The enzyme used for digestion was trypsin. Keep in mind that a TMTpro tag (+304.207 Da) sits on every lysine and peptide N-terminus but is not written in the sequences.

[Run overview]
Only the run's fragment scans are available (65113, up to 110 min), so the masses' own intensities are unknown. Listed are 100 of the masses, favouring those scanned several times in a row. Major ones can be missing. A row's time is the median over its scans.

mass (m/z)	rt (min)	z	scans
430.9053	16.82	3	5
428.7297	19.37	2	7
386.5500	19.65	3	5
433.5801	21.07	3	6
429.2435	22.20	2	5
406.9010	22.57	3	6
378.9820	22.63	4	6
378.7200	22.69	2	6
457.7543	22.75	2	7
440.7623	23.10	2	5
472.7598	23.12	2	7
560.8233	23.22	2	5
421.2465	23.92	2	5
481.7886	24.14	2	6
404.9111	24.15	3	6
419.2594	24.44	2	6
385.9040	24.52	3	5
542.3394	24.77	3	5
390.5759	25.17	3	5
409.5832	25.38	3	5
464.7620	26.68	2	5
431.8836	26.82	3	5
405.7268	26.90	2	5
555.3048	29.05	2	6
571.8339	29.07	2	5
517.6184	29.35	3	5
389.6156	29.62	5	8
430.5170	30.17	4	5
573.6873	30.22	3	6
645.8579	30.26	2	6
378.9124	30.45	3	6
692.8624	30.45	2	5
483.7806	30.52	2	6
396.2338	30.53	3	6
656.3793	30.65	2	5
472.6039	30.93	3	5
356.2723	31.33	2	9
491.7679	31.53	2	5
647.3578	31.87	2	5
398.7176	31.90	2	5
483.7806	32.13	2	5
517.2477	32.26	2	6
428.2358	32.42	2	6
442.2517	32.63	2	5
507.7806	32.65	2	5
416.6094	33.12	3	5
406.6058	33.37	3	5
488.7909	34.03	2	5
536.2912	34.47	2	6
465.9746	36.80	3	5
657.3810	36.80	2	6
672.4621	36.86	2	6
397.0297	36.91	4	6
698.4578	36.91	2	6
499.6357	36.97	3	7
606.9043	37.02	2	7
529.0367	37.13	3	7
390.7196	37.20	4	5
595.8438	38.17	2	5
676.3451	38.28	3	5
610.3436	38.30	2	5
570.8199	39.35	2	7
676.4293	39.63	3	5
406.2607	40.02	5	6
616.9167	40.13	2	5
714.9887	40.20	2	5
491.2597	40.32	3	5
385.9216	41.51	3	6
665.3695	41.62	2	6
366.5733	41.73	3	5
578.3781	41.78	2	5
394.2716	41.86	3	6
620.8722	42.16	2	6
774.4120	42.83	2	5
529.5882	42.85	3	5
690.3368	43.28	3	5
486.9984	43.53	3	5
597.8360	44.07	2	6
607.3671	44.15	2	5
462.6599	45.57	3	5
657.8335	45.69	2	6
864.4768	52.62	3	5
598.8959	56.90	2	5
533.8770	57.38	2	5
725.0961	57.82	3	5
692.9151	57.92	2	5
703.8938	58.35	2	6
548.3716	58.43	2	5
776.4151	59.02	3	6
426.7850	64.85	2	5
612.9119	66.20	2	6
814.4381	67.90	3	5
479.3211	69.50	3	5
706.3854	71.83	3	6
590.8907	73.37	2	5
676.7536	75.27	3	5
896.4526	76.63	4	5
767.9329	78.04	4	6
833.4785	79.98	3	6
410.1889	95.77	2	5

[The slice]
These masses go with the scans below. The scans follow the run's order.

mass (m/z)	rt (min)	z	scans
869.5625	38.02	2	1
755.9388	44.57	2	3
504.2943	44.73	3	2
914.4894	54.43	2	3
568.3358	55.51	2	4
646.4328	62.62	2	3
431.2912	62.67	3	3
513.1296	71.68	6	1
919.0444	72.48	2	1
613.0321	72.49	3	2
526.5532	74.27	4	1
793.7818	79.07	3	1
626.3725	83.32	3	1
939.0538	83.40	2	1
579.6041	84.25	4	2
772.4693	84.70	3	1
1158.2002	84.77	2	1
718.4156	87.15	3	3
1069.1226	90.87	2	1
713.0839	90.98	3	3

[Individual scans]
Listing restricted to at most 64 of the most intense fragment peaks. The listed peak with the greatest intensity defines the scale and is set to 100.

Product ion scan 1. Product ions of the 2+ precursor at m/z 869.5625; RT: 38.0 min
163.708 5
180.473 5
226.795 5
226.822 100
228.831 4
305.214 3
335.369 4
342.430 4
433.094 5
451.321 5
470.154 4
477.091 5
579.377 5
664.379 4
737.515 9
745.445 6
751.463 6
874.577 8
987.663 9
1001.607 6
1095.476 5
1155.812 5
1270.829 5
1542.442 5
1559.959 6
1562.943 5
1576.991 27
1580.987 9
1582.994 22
Sequence: KHITAGAK [98%]
Matched peaks:
- b3, 987.663
- b1, 737.515
- b2, 874.577
- y7, 1001.607
- y5, 751.463
- y3, 579.377
- y1, 451.321
- cleaved tag, 305.214

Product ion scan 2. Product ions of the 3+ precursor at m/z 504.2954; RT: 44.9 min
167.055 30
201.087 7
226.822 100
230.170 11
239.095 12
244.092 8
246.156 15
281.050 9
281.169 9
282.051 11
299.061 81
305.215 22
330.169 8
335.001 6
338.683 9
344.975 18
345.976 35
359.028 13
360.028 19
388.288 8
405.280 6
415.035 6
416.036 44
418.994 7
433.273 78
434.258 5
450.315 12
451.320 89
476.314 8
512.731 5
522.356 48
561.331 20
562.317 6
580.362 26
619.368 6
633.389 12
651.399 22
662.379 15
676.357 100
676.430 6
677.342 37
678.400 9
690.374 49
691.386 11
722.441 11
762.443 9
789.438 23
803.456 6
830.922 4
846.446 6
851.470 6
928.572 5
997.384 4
Sequence: QQDLAEAK [99%]
Matched peaks:
- b3, 676.357
- y1, 451.320
- b1, 433.273
- y2, 522.356
- b4, 789.438
- y3, 651.399
- cleaved tag, 305.215
- b2, 561.331
- y3-H2O, 633.389
- y4, 722.441
- a1, 405.280

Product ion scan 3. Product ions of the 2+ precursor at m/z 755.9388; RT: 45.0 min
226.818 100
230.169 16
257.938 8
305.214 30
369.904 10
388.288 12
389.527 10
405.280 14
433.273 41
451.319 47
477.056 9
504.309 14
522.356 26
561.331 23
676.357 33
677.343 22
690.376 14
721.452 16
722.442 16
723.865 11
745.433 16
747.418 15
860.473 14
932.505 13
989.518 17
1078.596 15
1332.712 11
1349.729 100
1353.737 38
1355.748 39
Same neutral mass as scan 2, in a different charge state and at about the same time. The peaks in common include scan 2's b1, b2, b3, y1, y2 and y4.
Sequence: QQDLAEAK [99%]
Matched peaks:
- y1, 451.319
- b1, 433.273
- b3, 676.357
- cleaved tag, 305.214
- y2, 522.356
- b2, 561.331
- b6, 989.518
- y4, 722.442
- p-NH3(2+), 747.418
- y7, 1078.596
- a1, 405.280
- b5, 860.473

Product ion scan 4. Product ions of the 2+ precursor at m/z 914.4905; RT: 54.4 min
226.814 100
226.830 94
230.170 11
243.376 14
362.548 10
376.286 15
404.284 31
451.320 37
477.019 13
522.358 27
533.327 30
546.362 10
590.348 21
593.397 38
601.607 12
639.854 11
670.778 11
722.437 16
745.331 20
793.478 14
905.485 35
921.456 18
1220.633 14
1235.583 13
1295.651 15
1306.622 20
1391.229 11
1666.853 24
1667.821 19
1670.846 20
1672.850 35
Sequence: VEGW[+15.9949]ENAEAAK [70%]
Matched peaks:
- y3, 593.397
- y1, 451.320
- p-H2O(2+), 905.485
- b1, 404.284
- b2, 533.327
- y2, 522.358
- b3, 590.348
- b9, 1306.622
- b5, 921.456
- y4, 722.437
- y9, 1295.651
- a1, 376.286
- y5, 793.478
- y8-H2O, 1220.633
- b8, 1235.583

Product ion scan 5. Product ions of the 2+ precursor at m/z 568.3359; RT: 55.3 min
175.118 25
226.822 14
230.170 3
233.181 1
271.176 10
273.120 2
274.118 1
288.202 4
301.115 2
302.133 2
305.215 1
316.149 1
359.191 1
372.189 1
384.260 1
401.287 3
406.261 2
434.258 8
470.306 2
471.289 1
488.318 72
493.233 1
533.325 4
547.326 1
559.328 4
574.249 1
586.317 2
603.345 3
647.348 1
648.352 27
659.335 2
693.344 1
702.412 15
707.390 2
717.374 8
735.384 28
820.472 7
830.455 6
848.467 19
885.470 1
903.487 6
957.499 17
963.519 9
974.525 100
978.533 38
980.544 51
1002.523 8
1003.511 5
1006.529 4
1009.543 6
Sequence: EVDSIIR [99%]
Matched peaks:
- y4, 488.318
- b4, 735.384
- b3, 648.352
- y1, 175.118
- b5, 848.467
- y6, 702.412
- y2-NH3, 271.176
- b1, 434.258
- b4-H2O, 717.374
- a5, 820.472
- b5-H2O, 830.455
- p-H2O(2+), 559.328
- b2, 533.325
- y2, 288.202
- y3, 401.287
- y5, 603.345
- y5-NH3, 586.317
- a4, 707.390
- y4-H2O, 470.306
- int(VDS), 302.133
- a1, 406.261
- cleaved tag, 305.215
- y4-NH3, 471.289
- y3-NH3, 384.260
- int(DSI), 316.149

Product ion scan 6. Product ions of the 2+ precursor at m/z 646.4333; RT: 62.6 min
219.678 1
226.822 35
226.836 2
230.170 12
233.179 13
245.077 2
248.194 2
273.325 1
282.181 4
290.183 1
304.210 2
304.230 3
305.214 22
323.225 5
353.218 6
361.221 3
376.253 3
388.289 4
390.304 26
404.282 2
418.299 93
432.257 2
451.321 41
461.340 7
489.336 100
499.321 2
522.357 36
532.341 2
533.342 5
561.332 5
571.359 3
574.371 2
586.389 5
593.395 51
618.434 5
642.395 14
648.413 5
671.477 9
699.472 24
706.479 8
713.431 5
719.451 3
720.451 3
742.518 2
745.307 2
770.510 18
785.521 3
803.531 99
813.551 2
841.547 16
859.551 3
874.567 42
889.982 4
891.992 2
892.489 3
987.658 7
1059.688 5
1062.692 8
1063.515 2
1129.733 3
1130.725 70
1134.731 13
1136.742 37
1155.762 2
Sequence: LAPIAAK [99%]
Matched peaks:
- b2, 489.336
- y5, 803.531
- b1, 418.299
- y3, 593.395
- y6, 874.567
- y1, 451.321
- y2, 522.357
- a1, 390.304
- b4, 699.472
- cleaved tag, 305.214
- b5, 770.510
- b6, 841.547
- a4, 671.477
- y4, 706.479
- a2, 461.340
- int(APIA), 353.218
- b3, 586.389
- int(API), 282.181
- a5, 742.518
- a6, 813.551

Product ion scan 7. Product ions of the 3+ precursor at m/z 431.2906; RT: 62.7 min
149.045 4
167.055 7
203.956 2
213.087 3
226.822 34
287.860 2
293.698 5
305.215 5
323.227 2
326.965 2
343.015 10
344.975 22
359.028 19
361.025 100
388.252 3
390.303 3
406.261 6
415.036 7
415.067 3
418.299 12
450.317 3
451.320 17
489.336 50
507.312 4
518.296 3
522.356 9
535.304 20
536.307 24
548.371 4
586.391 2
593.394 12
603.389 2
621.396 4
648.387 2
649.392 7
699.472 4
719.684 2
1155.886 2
The same neutral mass as scan 6, in a different charge state and at about the same time. Shared peaks include scan 6's b1, b2, b3, b4, y1, y2 and y3.
Sequence: LAPIAAK [99%]
Matched peaks:
- b2, 489.336
- y1, 451.320
- y3, 593.394
- b1, 418.299
- y2, 522.356
- cleaved tag, 305.215
- b4, 699.472
- a1, 390.303
- b3, 586.391

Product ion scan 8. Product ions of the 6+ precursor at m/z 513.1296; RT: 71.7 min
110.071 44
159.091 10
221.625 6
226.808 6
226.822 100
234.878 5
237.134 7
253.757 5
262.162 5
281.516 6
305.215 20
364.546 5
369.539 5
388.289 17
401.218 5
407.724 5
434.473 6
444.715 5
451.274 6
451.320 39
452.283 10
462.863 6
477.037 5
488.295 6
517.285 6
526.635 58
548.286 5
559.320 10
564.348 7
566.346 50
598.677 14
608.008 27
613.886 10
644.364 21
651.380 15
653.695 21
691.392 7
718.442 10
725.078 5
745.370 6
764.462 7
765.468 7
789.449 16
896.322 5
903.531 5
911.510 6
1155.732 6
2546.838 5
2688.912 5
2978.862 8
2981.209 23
Sequence: FAQLHKEDPFHIVHSIDK [99%]
Matched peaks:
- b8(3+), 526.635
- y2, 566.346
- immonium H, 110.071
- y1, 451.320
- b10(3+), 608.008
- b11(3+), 653.695
- cleaved tag, 305.215
- b8(2+), 789.449
- b3, 651.380
- b1, 452.283
- b4, 764.462
- b12(3+), 691.392
- int(VH), 237.134
- b7(3+), 488.295
- b10(2+), 911.510
- y13(3+), 725.078

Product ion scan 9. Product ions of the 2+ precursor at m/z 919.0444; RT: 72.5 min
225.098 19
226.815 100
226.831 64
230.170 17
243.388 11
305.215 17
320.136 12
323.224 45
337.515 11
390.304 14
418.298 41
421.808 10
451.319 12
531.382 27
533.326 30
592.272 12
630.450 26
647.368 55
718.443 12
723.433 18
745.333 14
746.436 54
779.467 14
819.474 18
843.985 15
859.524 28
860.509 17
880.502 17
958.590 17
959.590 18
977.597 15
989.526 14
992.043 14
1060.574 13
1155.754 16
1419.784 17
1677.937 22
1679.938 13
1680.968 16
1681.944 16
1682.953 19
Sequence: ILVFAEHTNGK [99%]
Matched peaks:
- b1, 418.298
- b2, 531.382
- b3, 630.450
- y4, 723.433
- b6-H2O, 959.590
- cleaved tag, 305.215
- y10, 1419.784
- b6, 977.597
- a1, 390.304
- y6, 989.526
- y7, 1060.574
- y1, 451.319

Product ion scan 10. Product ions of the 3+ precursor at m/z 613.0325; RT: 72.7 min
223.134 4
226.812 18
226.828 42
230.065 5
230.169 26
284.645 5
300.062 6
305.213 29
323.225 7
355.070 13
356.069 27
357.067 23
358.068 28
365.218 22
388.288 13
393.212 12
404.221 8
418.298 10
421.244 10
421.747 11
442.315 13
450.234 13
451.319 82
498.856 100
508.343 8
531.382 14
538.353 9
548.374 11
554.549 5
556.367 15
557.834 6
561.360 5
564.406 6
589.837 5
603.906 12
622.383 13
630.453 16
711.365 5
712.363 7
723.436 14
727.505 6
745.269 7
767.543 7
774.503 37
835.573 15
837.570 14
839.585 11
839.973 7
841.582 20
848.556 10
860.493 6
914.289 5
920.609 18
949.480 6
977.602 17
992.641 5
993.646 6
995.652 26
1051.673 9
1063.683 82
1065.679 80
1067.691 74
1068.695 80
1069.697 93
The same neutral mass as scan 9, at another charge and at about the same time. Shared peaks include scan 9's b1, b2, b3, b6, y1 and y4.
Sequence: ILVFAEHTNGK [99%]
Matched peaks:
- y1, 451.319
- cleaved tag, 305.213
- b6, 977.602
- b3, 630.453
- b2, 531.382
- y4, 723.436
- y3, 622.383
- y5-H2O(2+), 421.747
- b5, 848.556
- b1, 418.298
- y2, 508.343
- y5, 860.493
- b7(2+), 557.834

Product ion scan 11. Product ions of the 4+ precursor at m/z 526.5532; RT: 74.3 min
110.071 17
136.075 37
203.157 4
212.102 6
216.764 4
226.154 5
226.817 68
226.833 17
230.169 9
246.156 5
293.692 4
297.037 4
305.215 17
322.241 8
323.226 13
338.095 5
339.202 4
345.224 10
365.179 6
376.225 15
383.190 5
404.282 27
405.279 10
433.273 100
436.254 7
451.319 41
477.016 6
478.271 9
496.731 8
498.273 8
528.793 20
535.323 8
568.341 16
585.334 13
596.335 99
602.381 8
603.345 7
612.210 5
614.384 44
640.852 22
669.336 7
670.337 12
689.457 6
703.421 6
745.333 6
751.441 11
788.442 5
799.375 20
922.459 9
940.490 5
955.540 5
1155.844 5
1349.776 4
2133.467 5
Sequence: QYPLQLTGFHYK [99%]
Matched peaks:
- b1, 433.273
- b2, 596.335
- y2, 614.384
- y1, 451.319
- immonium Y, 136.075
- y8-NH3(2+), 640.852
- y6(2+), 528.793
- cleaved tag, 305.215
- immonium H, 110.071
- a2, 568.341
- y3(2+), 376.225
- y7(2+), 585.334
- y3, 751.441
- a1, 405.279
- y5(2+), 478.271
- y5, 955.540
- int(PLQ), 339.202

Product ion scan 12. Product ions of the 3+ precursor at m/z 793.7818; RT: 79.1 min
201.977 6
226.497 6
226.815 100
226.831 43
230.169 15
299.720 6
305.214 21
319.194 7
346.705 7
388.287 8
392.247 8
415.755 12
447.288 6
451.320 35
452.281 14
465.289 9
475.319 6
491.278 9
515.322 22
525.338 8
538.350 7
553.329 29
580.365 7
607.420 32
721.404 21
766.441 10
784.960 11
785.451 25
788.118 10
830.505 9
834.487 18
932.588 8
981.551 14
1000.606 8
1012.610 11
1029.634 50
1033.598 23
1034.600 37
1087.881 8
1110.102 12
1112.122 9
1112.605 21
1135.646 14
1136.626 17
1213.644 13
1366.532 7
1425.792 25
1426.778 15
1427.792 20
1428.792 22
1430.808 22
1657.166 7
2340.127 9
Sequence: SLSELFMTHPPLDKR [99%]
Matched peaks:
- y6, 1029.634
- y2, 607.420
- y6(2+), 515.322
- cleaved tag, 305.214
- b7, 1112.605
- b4, 721.404
- b5, 834.487
- b6, 981.551
- b8, 1213.644
- y6-NH3, 1012.610
- y5, 932.588
- b1, 392.247

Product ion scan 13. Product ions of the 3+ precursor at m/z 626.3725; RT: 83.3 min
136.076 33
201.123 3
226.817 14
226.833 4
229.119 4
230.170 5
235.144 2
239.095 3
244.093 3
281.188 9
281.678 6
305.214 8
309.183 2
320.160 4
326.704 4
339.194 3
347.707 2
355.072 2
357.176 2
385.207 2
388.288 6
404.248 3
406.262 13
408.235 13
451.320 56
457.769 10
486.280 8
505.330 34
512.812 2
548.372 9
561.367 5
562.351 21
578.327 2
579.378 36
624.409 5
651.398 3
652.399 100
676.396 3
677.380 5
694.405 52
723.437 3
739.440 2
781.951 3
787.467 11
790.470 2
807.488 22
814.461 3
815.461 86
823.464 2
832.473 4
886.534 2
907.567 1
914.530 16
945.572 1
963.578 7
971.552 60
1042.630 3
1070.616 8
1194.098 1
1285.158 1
Sequence: TVFYVGVLDQK [99%]
Matched peaks:
- b3, 652.399
- b4, 815.461
- b6, 971.552
- y1, 451.320
- y3, 694.405
- y2, 579.378
- b2, 505.330
- immonium Y, 136.076
- y4, 807.488
- y2-NH3, 562.351
- b5, 914.530
- b1, 406.262
- a4, 787.467
- cleaved tag, 305.214
- b7, 1070.616
- y6, 963.578
- y2-NH3(2+), 281.678
- a3, 624.409
- y3-NH3, 677.380
- y2-H2O, 561.367
- int(YVG), 320.160
- int(LD), 229.119
- y4(2+), 404.248
- y3-H2O, 676.396
- a7, 1042.630
- y3-NH3(2+), 339.194
- int(LD-CO), 201.123
- int(DQ), 244.093
- a5, 886.534
- int(LDQ), 357.176
- y4-NH3, 790.470
- y3(2+), 347.707
- int(GVLD), 385.207
- y6-H2O, 945.572

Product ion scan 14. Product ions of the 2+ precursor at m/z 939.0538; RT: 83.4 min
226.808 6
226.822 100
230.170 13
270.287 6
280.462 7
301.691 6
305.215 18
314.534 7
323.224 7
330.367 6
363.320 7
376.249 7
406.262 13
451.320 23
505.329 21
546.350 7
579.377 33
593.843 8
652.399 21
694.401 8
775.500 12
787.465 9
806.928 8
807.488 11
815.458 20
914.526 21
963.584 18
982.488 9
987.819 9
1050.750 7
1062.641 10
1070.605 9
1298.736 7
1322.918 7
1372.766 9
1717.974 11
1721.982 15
Same neutral mass as scan 13, in a different charge state and at about the same time. Shared peaks include that scan's b4, b5, b7, y1, y2, y3, y4 and y6.
Sequence: TVFYVGVLDQK [99%]
Matched peaks:
- y2, 579.377
- y1, 451.320
- b5, 914.526
- b3, 652.399
- b2, 505.329
- b4, 815.458
- y6, 963.584
- cleaved tag, 305.215
- b1, 406.262
- y4, 807.488
- y7, 1062.641
- a4, 787.465
- b7, 1070.605
- y9, 1372.766
- y3, 694.401
- b9, 1298.736

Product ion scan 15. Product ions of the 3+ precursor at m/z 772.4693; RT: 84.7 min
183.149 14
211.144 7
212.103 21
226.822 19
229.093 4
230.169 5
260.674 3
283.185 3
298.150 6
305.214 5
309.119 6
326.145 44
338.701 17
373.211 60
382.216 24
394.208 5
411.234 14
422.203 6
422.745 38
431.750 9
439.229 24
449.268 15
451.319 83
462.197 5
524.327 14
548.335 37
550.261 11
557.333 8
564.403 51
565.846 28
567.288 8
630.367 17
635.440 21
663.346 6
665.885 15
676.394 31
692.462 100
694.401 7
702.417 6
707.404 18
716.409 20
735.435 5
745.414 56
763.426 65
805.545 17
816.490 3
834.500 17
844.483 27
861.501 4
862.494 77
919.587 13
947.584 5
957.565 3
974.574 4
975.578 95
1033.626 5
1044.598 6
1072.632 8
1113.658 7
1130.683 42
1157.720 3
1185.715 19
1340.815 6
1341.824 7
Sequence: GSVQSVLPIPNNLGAIK [99%]
Matched peaks:
- y4, 692.462
- b7, 975.578
- y1, 451.319
- b6, 862.494
- b5, 763.426
- b5-H2O, 745.414
- y2, 564.403
- int(PNN), 326.145
- y8, 1130.683
- b3, 548.335
- b4, 676.394
- y8(2+), 565.846
- b6-H2O, 844.483
- int(IPNN), 439.229
- y3, 635.440
- int(PN), 212.103
- b9, 1185.715
- y5, 805.545
- a6, 834.500
- b2, 449.268
- int(LP-CO), 183.149
- y6, 919.587
- int(PNNLGA), 567.288
- y8-NH3(2+), 557.333
- b8, 1072.632
- y10 13C, 1341.824
- int(LP), 211.144
- y8-NH3, 1113.658
- y10, 1340.815
- y7, 1033.626
- cleaved tag, 305.214
- a7, 947.584
- a5, 735.435
- int(NN), 229.093
- a9, 1157.720
- b7-H2O, 957.565

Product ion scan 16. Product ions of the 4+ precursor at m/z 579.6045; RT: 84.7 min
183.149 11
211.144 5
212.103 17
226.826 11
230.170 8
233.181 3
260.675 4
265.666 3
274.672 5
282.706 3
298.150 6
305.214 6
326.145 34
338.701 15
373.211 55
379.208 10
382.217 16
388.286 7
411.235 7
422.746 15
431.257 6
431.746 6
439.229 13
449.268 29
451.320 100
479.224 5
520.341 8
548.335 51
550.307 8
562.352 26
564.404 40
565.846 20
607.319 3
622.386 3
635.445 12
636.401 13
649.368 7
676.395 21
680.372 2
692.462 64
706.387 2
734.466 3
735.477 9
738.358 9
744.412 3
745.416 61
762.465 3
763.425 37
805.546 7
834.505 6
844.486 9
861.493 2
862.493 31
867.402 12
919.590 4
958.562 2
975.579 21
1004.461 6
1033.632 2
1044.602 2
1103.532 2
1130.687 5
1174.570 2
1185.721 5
Same neutral mass as scan 15, at another charge and at about the same time. The peaks in common include that scan's y2, y3, y4, y5, y6, y7, y8 and y8(2+).
Sequence: GSVQSVLPIPNNLGAIK [99%]
Matched peaks:
- y1, 451.320
- y4, 692.462
- b5-H2O, 745.416
- b3, 548.335
- y2, 564.404
- b5, 763.425
- int(PNN), 326.145
- b6, 862.493
- b2, 449.268
- b7, 975.579
- b4, 676.395
- y8(2+), 565.846
- int(PN), 212.103
- int(IPNN), 439.229
- y3, 635.445
- int(LP-CO), 183.149
- b6-H2O, 844.486
- a3, 520.341
- int(PIPNNL), 649.368
- y5, 805.546
- cleaved tag, 305.214
- b2-H2O, 431.257
- a6, 834.505
- int(LP), 211.144
- b9, 1185.721
- y8, 1130.687
- y6, 919.590
- y9(2+), 622.386
- y2(2+), 282.706
- y7, 1033.632

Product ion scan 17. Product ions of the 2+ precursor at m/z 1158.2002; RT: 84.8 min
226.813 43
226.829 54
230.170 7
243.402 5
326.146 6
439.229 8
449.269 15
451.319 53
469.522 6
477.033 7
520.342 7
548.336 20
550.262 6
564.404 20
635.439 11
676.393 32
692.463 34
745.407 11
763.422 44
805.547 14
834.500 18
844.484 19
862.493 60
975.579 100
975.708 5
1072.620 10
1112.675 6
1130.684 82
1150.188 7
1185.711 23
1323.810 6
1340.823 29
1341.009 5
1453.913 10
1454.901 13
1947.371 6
The same neutral mass as scan 15, in a different charge state and at about the same time. The peaks in common include that scan's b9, y1, y2, y3, y4, y5, y8 and y10.
Sequence: GSVQSVLPIPNNLGAIK [99%]
Matched peaks:
- b7, 975.579
- y8, 1130.684
- b6, 862.493
- y1, 451.319
- b5, 763.422
- y4, 692.463
- b4, 676.393
- y10, 1340.823
- b9, 1185.711
- y2, 564.404
- b3, 548.336
- b6-H2O, 844.484
- a6, 834.500
- b2, 449.269
- y5, 805.547
- b5-H2O, 745.407
- y3, 635.439
- y11, 1453.913
- b8, 1072.620
- int(IPNN), 439.229
- a3, 520.342
- int(PNN), 326.146

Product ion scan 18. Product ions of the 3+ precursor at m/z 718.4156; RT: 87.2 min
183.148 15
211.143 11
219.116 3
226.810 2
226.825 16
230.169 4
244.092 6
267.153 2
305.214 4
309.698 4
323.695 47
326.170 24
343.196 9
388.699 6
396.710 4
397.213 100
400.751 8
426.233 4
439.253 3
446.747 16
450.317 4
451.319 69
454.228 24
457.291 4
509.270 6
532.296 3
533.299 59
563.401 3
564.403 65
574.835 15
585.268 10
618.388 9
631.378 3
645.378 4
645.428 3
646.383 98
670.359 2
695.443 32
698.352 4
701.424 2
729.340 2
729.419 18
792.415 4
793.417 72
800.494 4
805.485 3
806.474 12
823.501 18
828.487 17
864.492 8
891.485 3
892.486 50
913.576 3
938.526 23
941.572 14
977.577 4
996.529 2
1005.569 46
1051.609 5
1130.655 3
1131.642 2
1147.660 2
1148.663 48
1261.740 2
Sequence: GGNLM[+15.9949]VLPLDQMLK [99%]
Matched peaks:
- b4, 646.383
- b5, 793.417
- y1, 451.319
- y2, 564.403
- b3, 533.299
- b6, 892.486
- y7, 1148.663
- b7, 1005.569
- y3, 695.443
- int(PLDQ), 454.228
- int(PLD), 326.170
- y5, 938.526
- b5-CH4SO, 729.419
- y4, 823.501
- b6-CH4SO, 828.487
- y7(2+), 574.835
- int(LP-CO), 183.148
- b7-CH4SO, 941.572
- y4-NH3, 806.474
- int(LP), 211.143
- int(PLDQM), 585.268
- a4, 618.388
- a6, 864.492
- int(DQ), 244.092
- y6, 1051.609
- cleaved tag, 305.214
- a7, 977.577
- int(PLDQML), 698.352
- int(LPLD), 439.253
- y8(2+), 631.378
- y7-H2O, 1130.655
- y4-H2O, 805.485
- y7-NH3, 1131.642
- y8, 1261.740

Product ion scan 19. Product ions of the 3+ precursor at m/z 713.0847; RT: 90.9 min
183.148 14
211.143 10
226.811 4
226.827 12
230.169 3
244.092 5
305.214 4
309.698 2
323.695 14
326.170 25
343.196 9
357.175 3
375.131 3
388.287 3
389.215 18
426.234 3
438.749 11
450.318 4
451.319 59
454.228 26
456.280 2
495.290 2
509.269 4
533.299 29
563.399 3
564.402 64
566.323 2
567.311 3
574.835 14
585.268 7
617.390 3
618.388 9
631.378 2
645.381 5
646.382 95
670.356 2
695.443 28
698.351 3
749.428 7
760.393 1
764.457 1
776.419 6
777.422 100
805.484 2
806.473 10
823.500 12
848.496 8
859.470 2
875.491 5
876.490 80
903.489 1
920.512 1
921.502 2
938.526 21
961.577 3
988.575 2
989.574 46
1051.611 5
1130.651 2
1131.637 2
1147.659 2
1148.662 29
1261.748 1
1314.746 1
Compared with scan 18, this peptide measures about 15.99 Da lighter. Shared peaks include that scan's y3, y4, y5, y6, y7, y7(2+), y8 and y8(2+). Moved by the same mass: scan 18's b5 to 777.422, b6 to 876.490, b7 to 989.574.
Sequence: GGNLMVLPLDQMLK [99%]
Matched peaks:
- b5, 777.422
- b4, 646.382
- b6, 876.490
- y2, 564.402
- y1, 451.319
- b7, 989.574
- y7, 1148.662
- b3, 533.299
- y3, 695.443
- int(PLDQ), 454.228
- int(PLD), 326.170
- y5, 938.526
- int(LP-CO), 183.148
- y7(2+), 574.835
- y4, 823.500
- int(LP), 211.143
- y4-NH3, 806.473
- a4, 618.388
- a6, 848.496
- a5, 749.428
- int(PLDQM), 585.268
- y6, 1051.611
- int(DQ), 244.092
- cleaved tag, 305.214
- int(DQM), 375.131
- int(PLDQML), 698.351
- a7, 961.577
- int(LDQ), 357.175
- y7-H2O, 1130.651
- y7-NH3(2+), 566.323
- y8(2+), 631.378
- y5-NH3, 921.502
- b6-NH3, 859.470
- y7-NH3, 1131.637
- y8, 1261.748
- b5-NH3, 760.393
- y5-H2O, 920.512
- b10, 1314.746

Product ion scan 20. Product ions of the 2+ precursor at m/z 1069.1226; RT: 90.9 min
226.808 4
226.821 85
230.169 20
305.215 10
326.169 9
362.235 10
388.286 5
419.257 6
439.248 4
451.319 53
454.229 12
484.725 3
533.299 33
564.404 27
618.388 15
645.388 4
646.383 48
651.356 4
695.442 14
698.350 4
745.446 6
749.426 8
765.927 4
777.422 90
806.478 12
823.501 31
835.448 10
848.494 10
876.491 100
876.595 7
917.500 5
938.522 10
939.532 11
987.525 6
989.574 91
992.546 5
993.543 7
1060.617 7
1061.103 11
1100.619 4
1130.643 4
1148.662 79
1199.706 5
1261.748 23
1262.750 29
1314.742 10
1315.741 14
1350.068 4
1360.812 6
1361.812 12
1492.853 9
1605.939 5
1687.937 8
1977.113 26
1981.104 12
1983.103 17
Same neutral mass as scan 19, in a different charge state and at about the same time. The peaks in common include scan 19's b10, y1, y2, y3, y4, y5, y7 and y8.
Sequence: GGNLMVLPLDQMLK [99%]
Matched peaks:
- b6, 876.491
- b7, 989.574
- b5, 777.422
- y7, 1148.662
- y1, 451.319
- b4, 646.383
- b3, 533.299
- y4, 823.501
- y8 13C, 1262.750
- y2, 564.404
- y8, 1261.748
- a4, 618.388
- b10 13C, 1315.741
- y3, 695.442
- y4-NH3, 806.478
- int(PLDQ), 454.229
- y5 13C, 939.532
- b10, 1314.742
- a6, 848.494
- y5, 938.522
- b1, 362.235
- cleaved tag, 305.215
- int(PLD), 326.169
- a5, 749.426
- b2, 419.257
- y9, 1360.812
- b9, 1199.706
- y7-H2O, 1130.643
- int(PLDQML), 698.350

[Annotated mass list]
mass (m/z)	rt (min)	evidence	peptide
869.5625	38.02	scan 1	KHITAGAK
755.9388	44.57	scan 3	QQDLAEAK
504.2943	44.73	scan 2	QQDLAEAK
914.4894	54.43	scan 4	VEGW[+15.9949]ENAEAAK (uncertain)
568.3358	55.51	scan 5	EVDSIIR
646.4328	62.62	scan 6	LAPIAAK
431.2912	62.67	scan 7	LAPIAAK
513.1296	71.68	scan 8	FAQLHKEDPFHIVHSIDK
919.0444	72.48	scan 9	ILVFAEHTNGK
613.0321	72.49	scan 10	ILVFAEHTNGK
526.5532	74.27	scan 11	QYPLQLTGFHYK
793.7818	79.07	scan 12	SLSELFMTHPPLDKR
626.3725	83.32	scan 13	TVFYVGVLDQK
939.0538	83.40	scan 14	TVFYVGVLDQK
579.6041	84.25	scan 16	GSVQSVLPIPNNLGAIK
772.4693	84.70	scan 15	GSVQSVLPIPNNLGAIK
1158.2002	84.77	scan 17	GSVQSVLPIPNNLGAIK
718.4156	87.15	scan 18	GGNLM[+15.9949]VLPLDQMLK
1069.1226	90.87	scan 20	GGNLMVLPLDQMLK
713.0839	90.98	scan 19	GGNLMVLPLDQMLK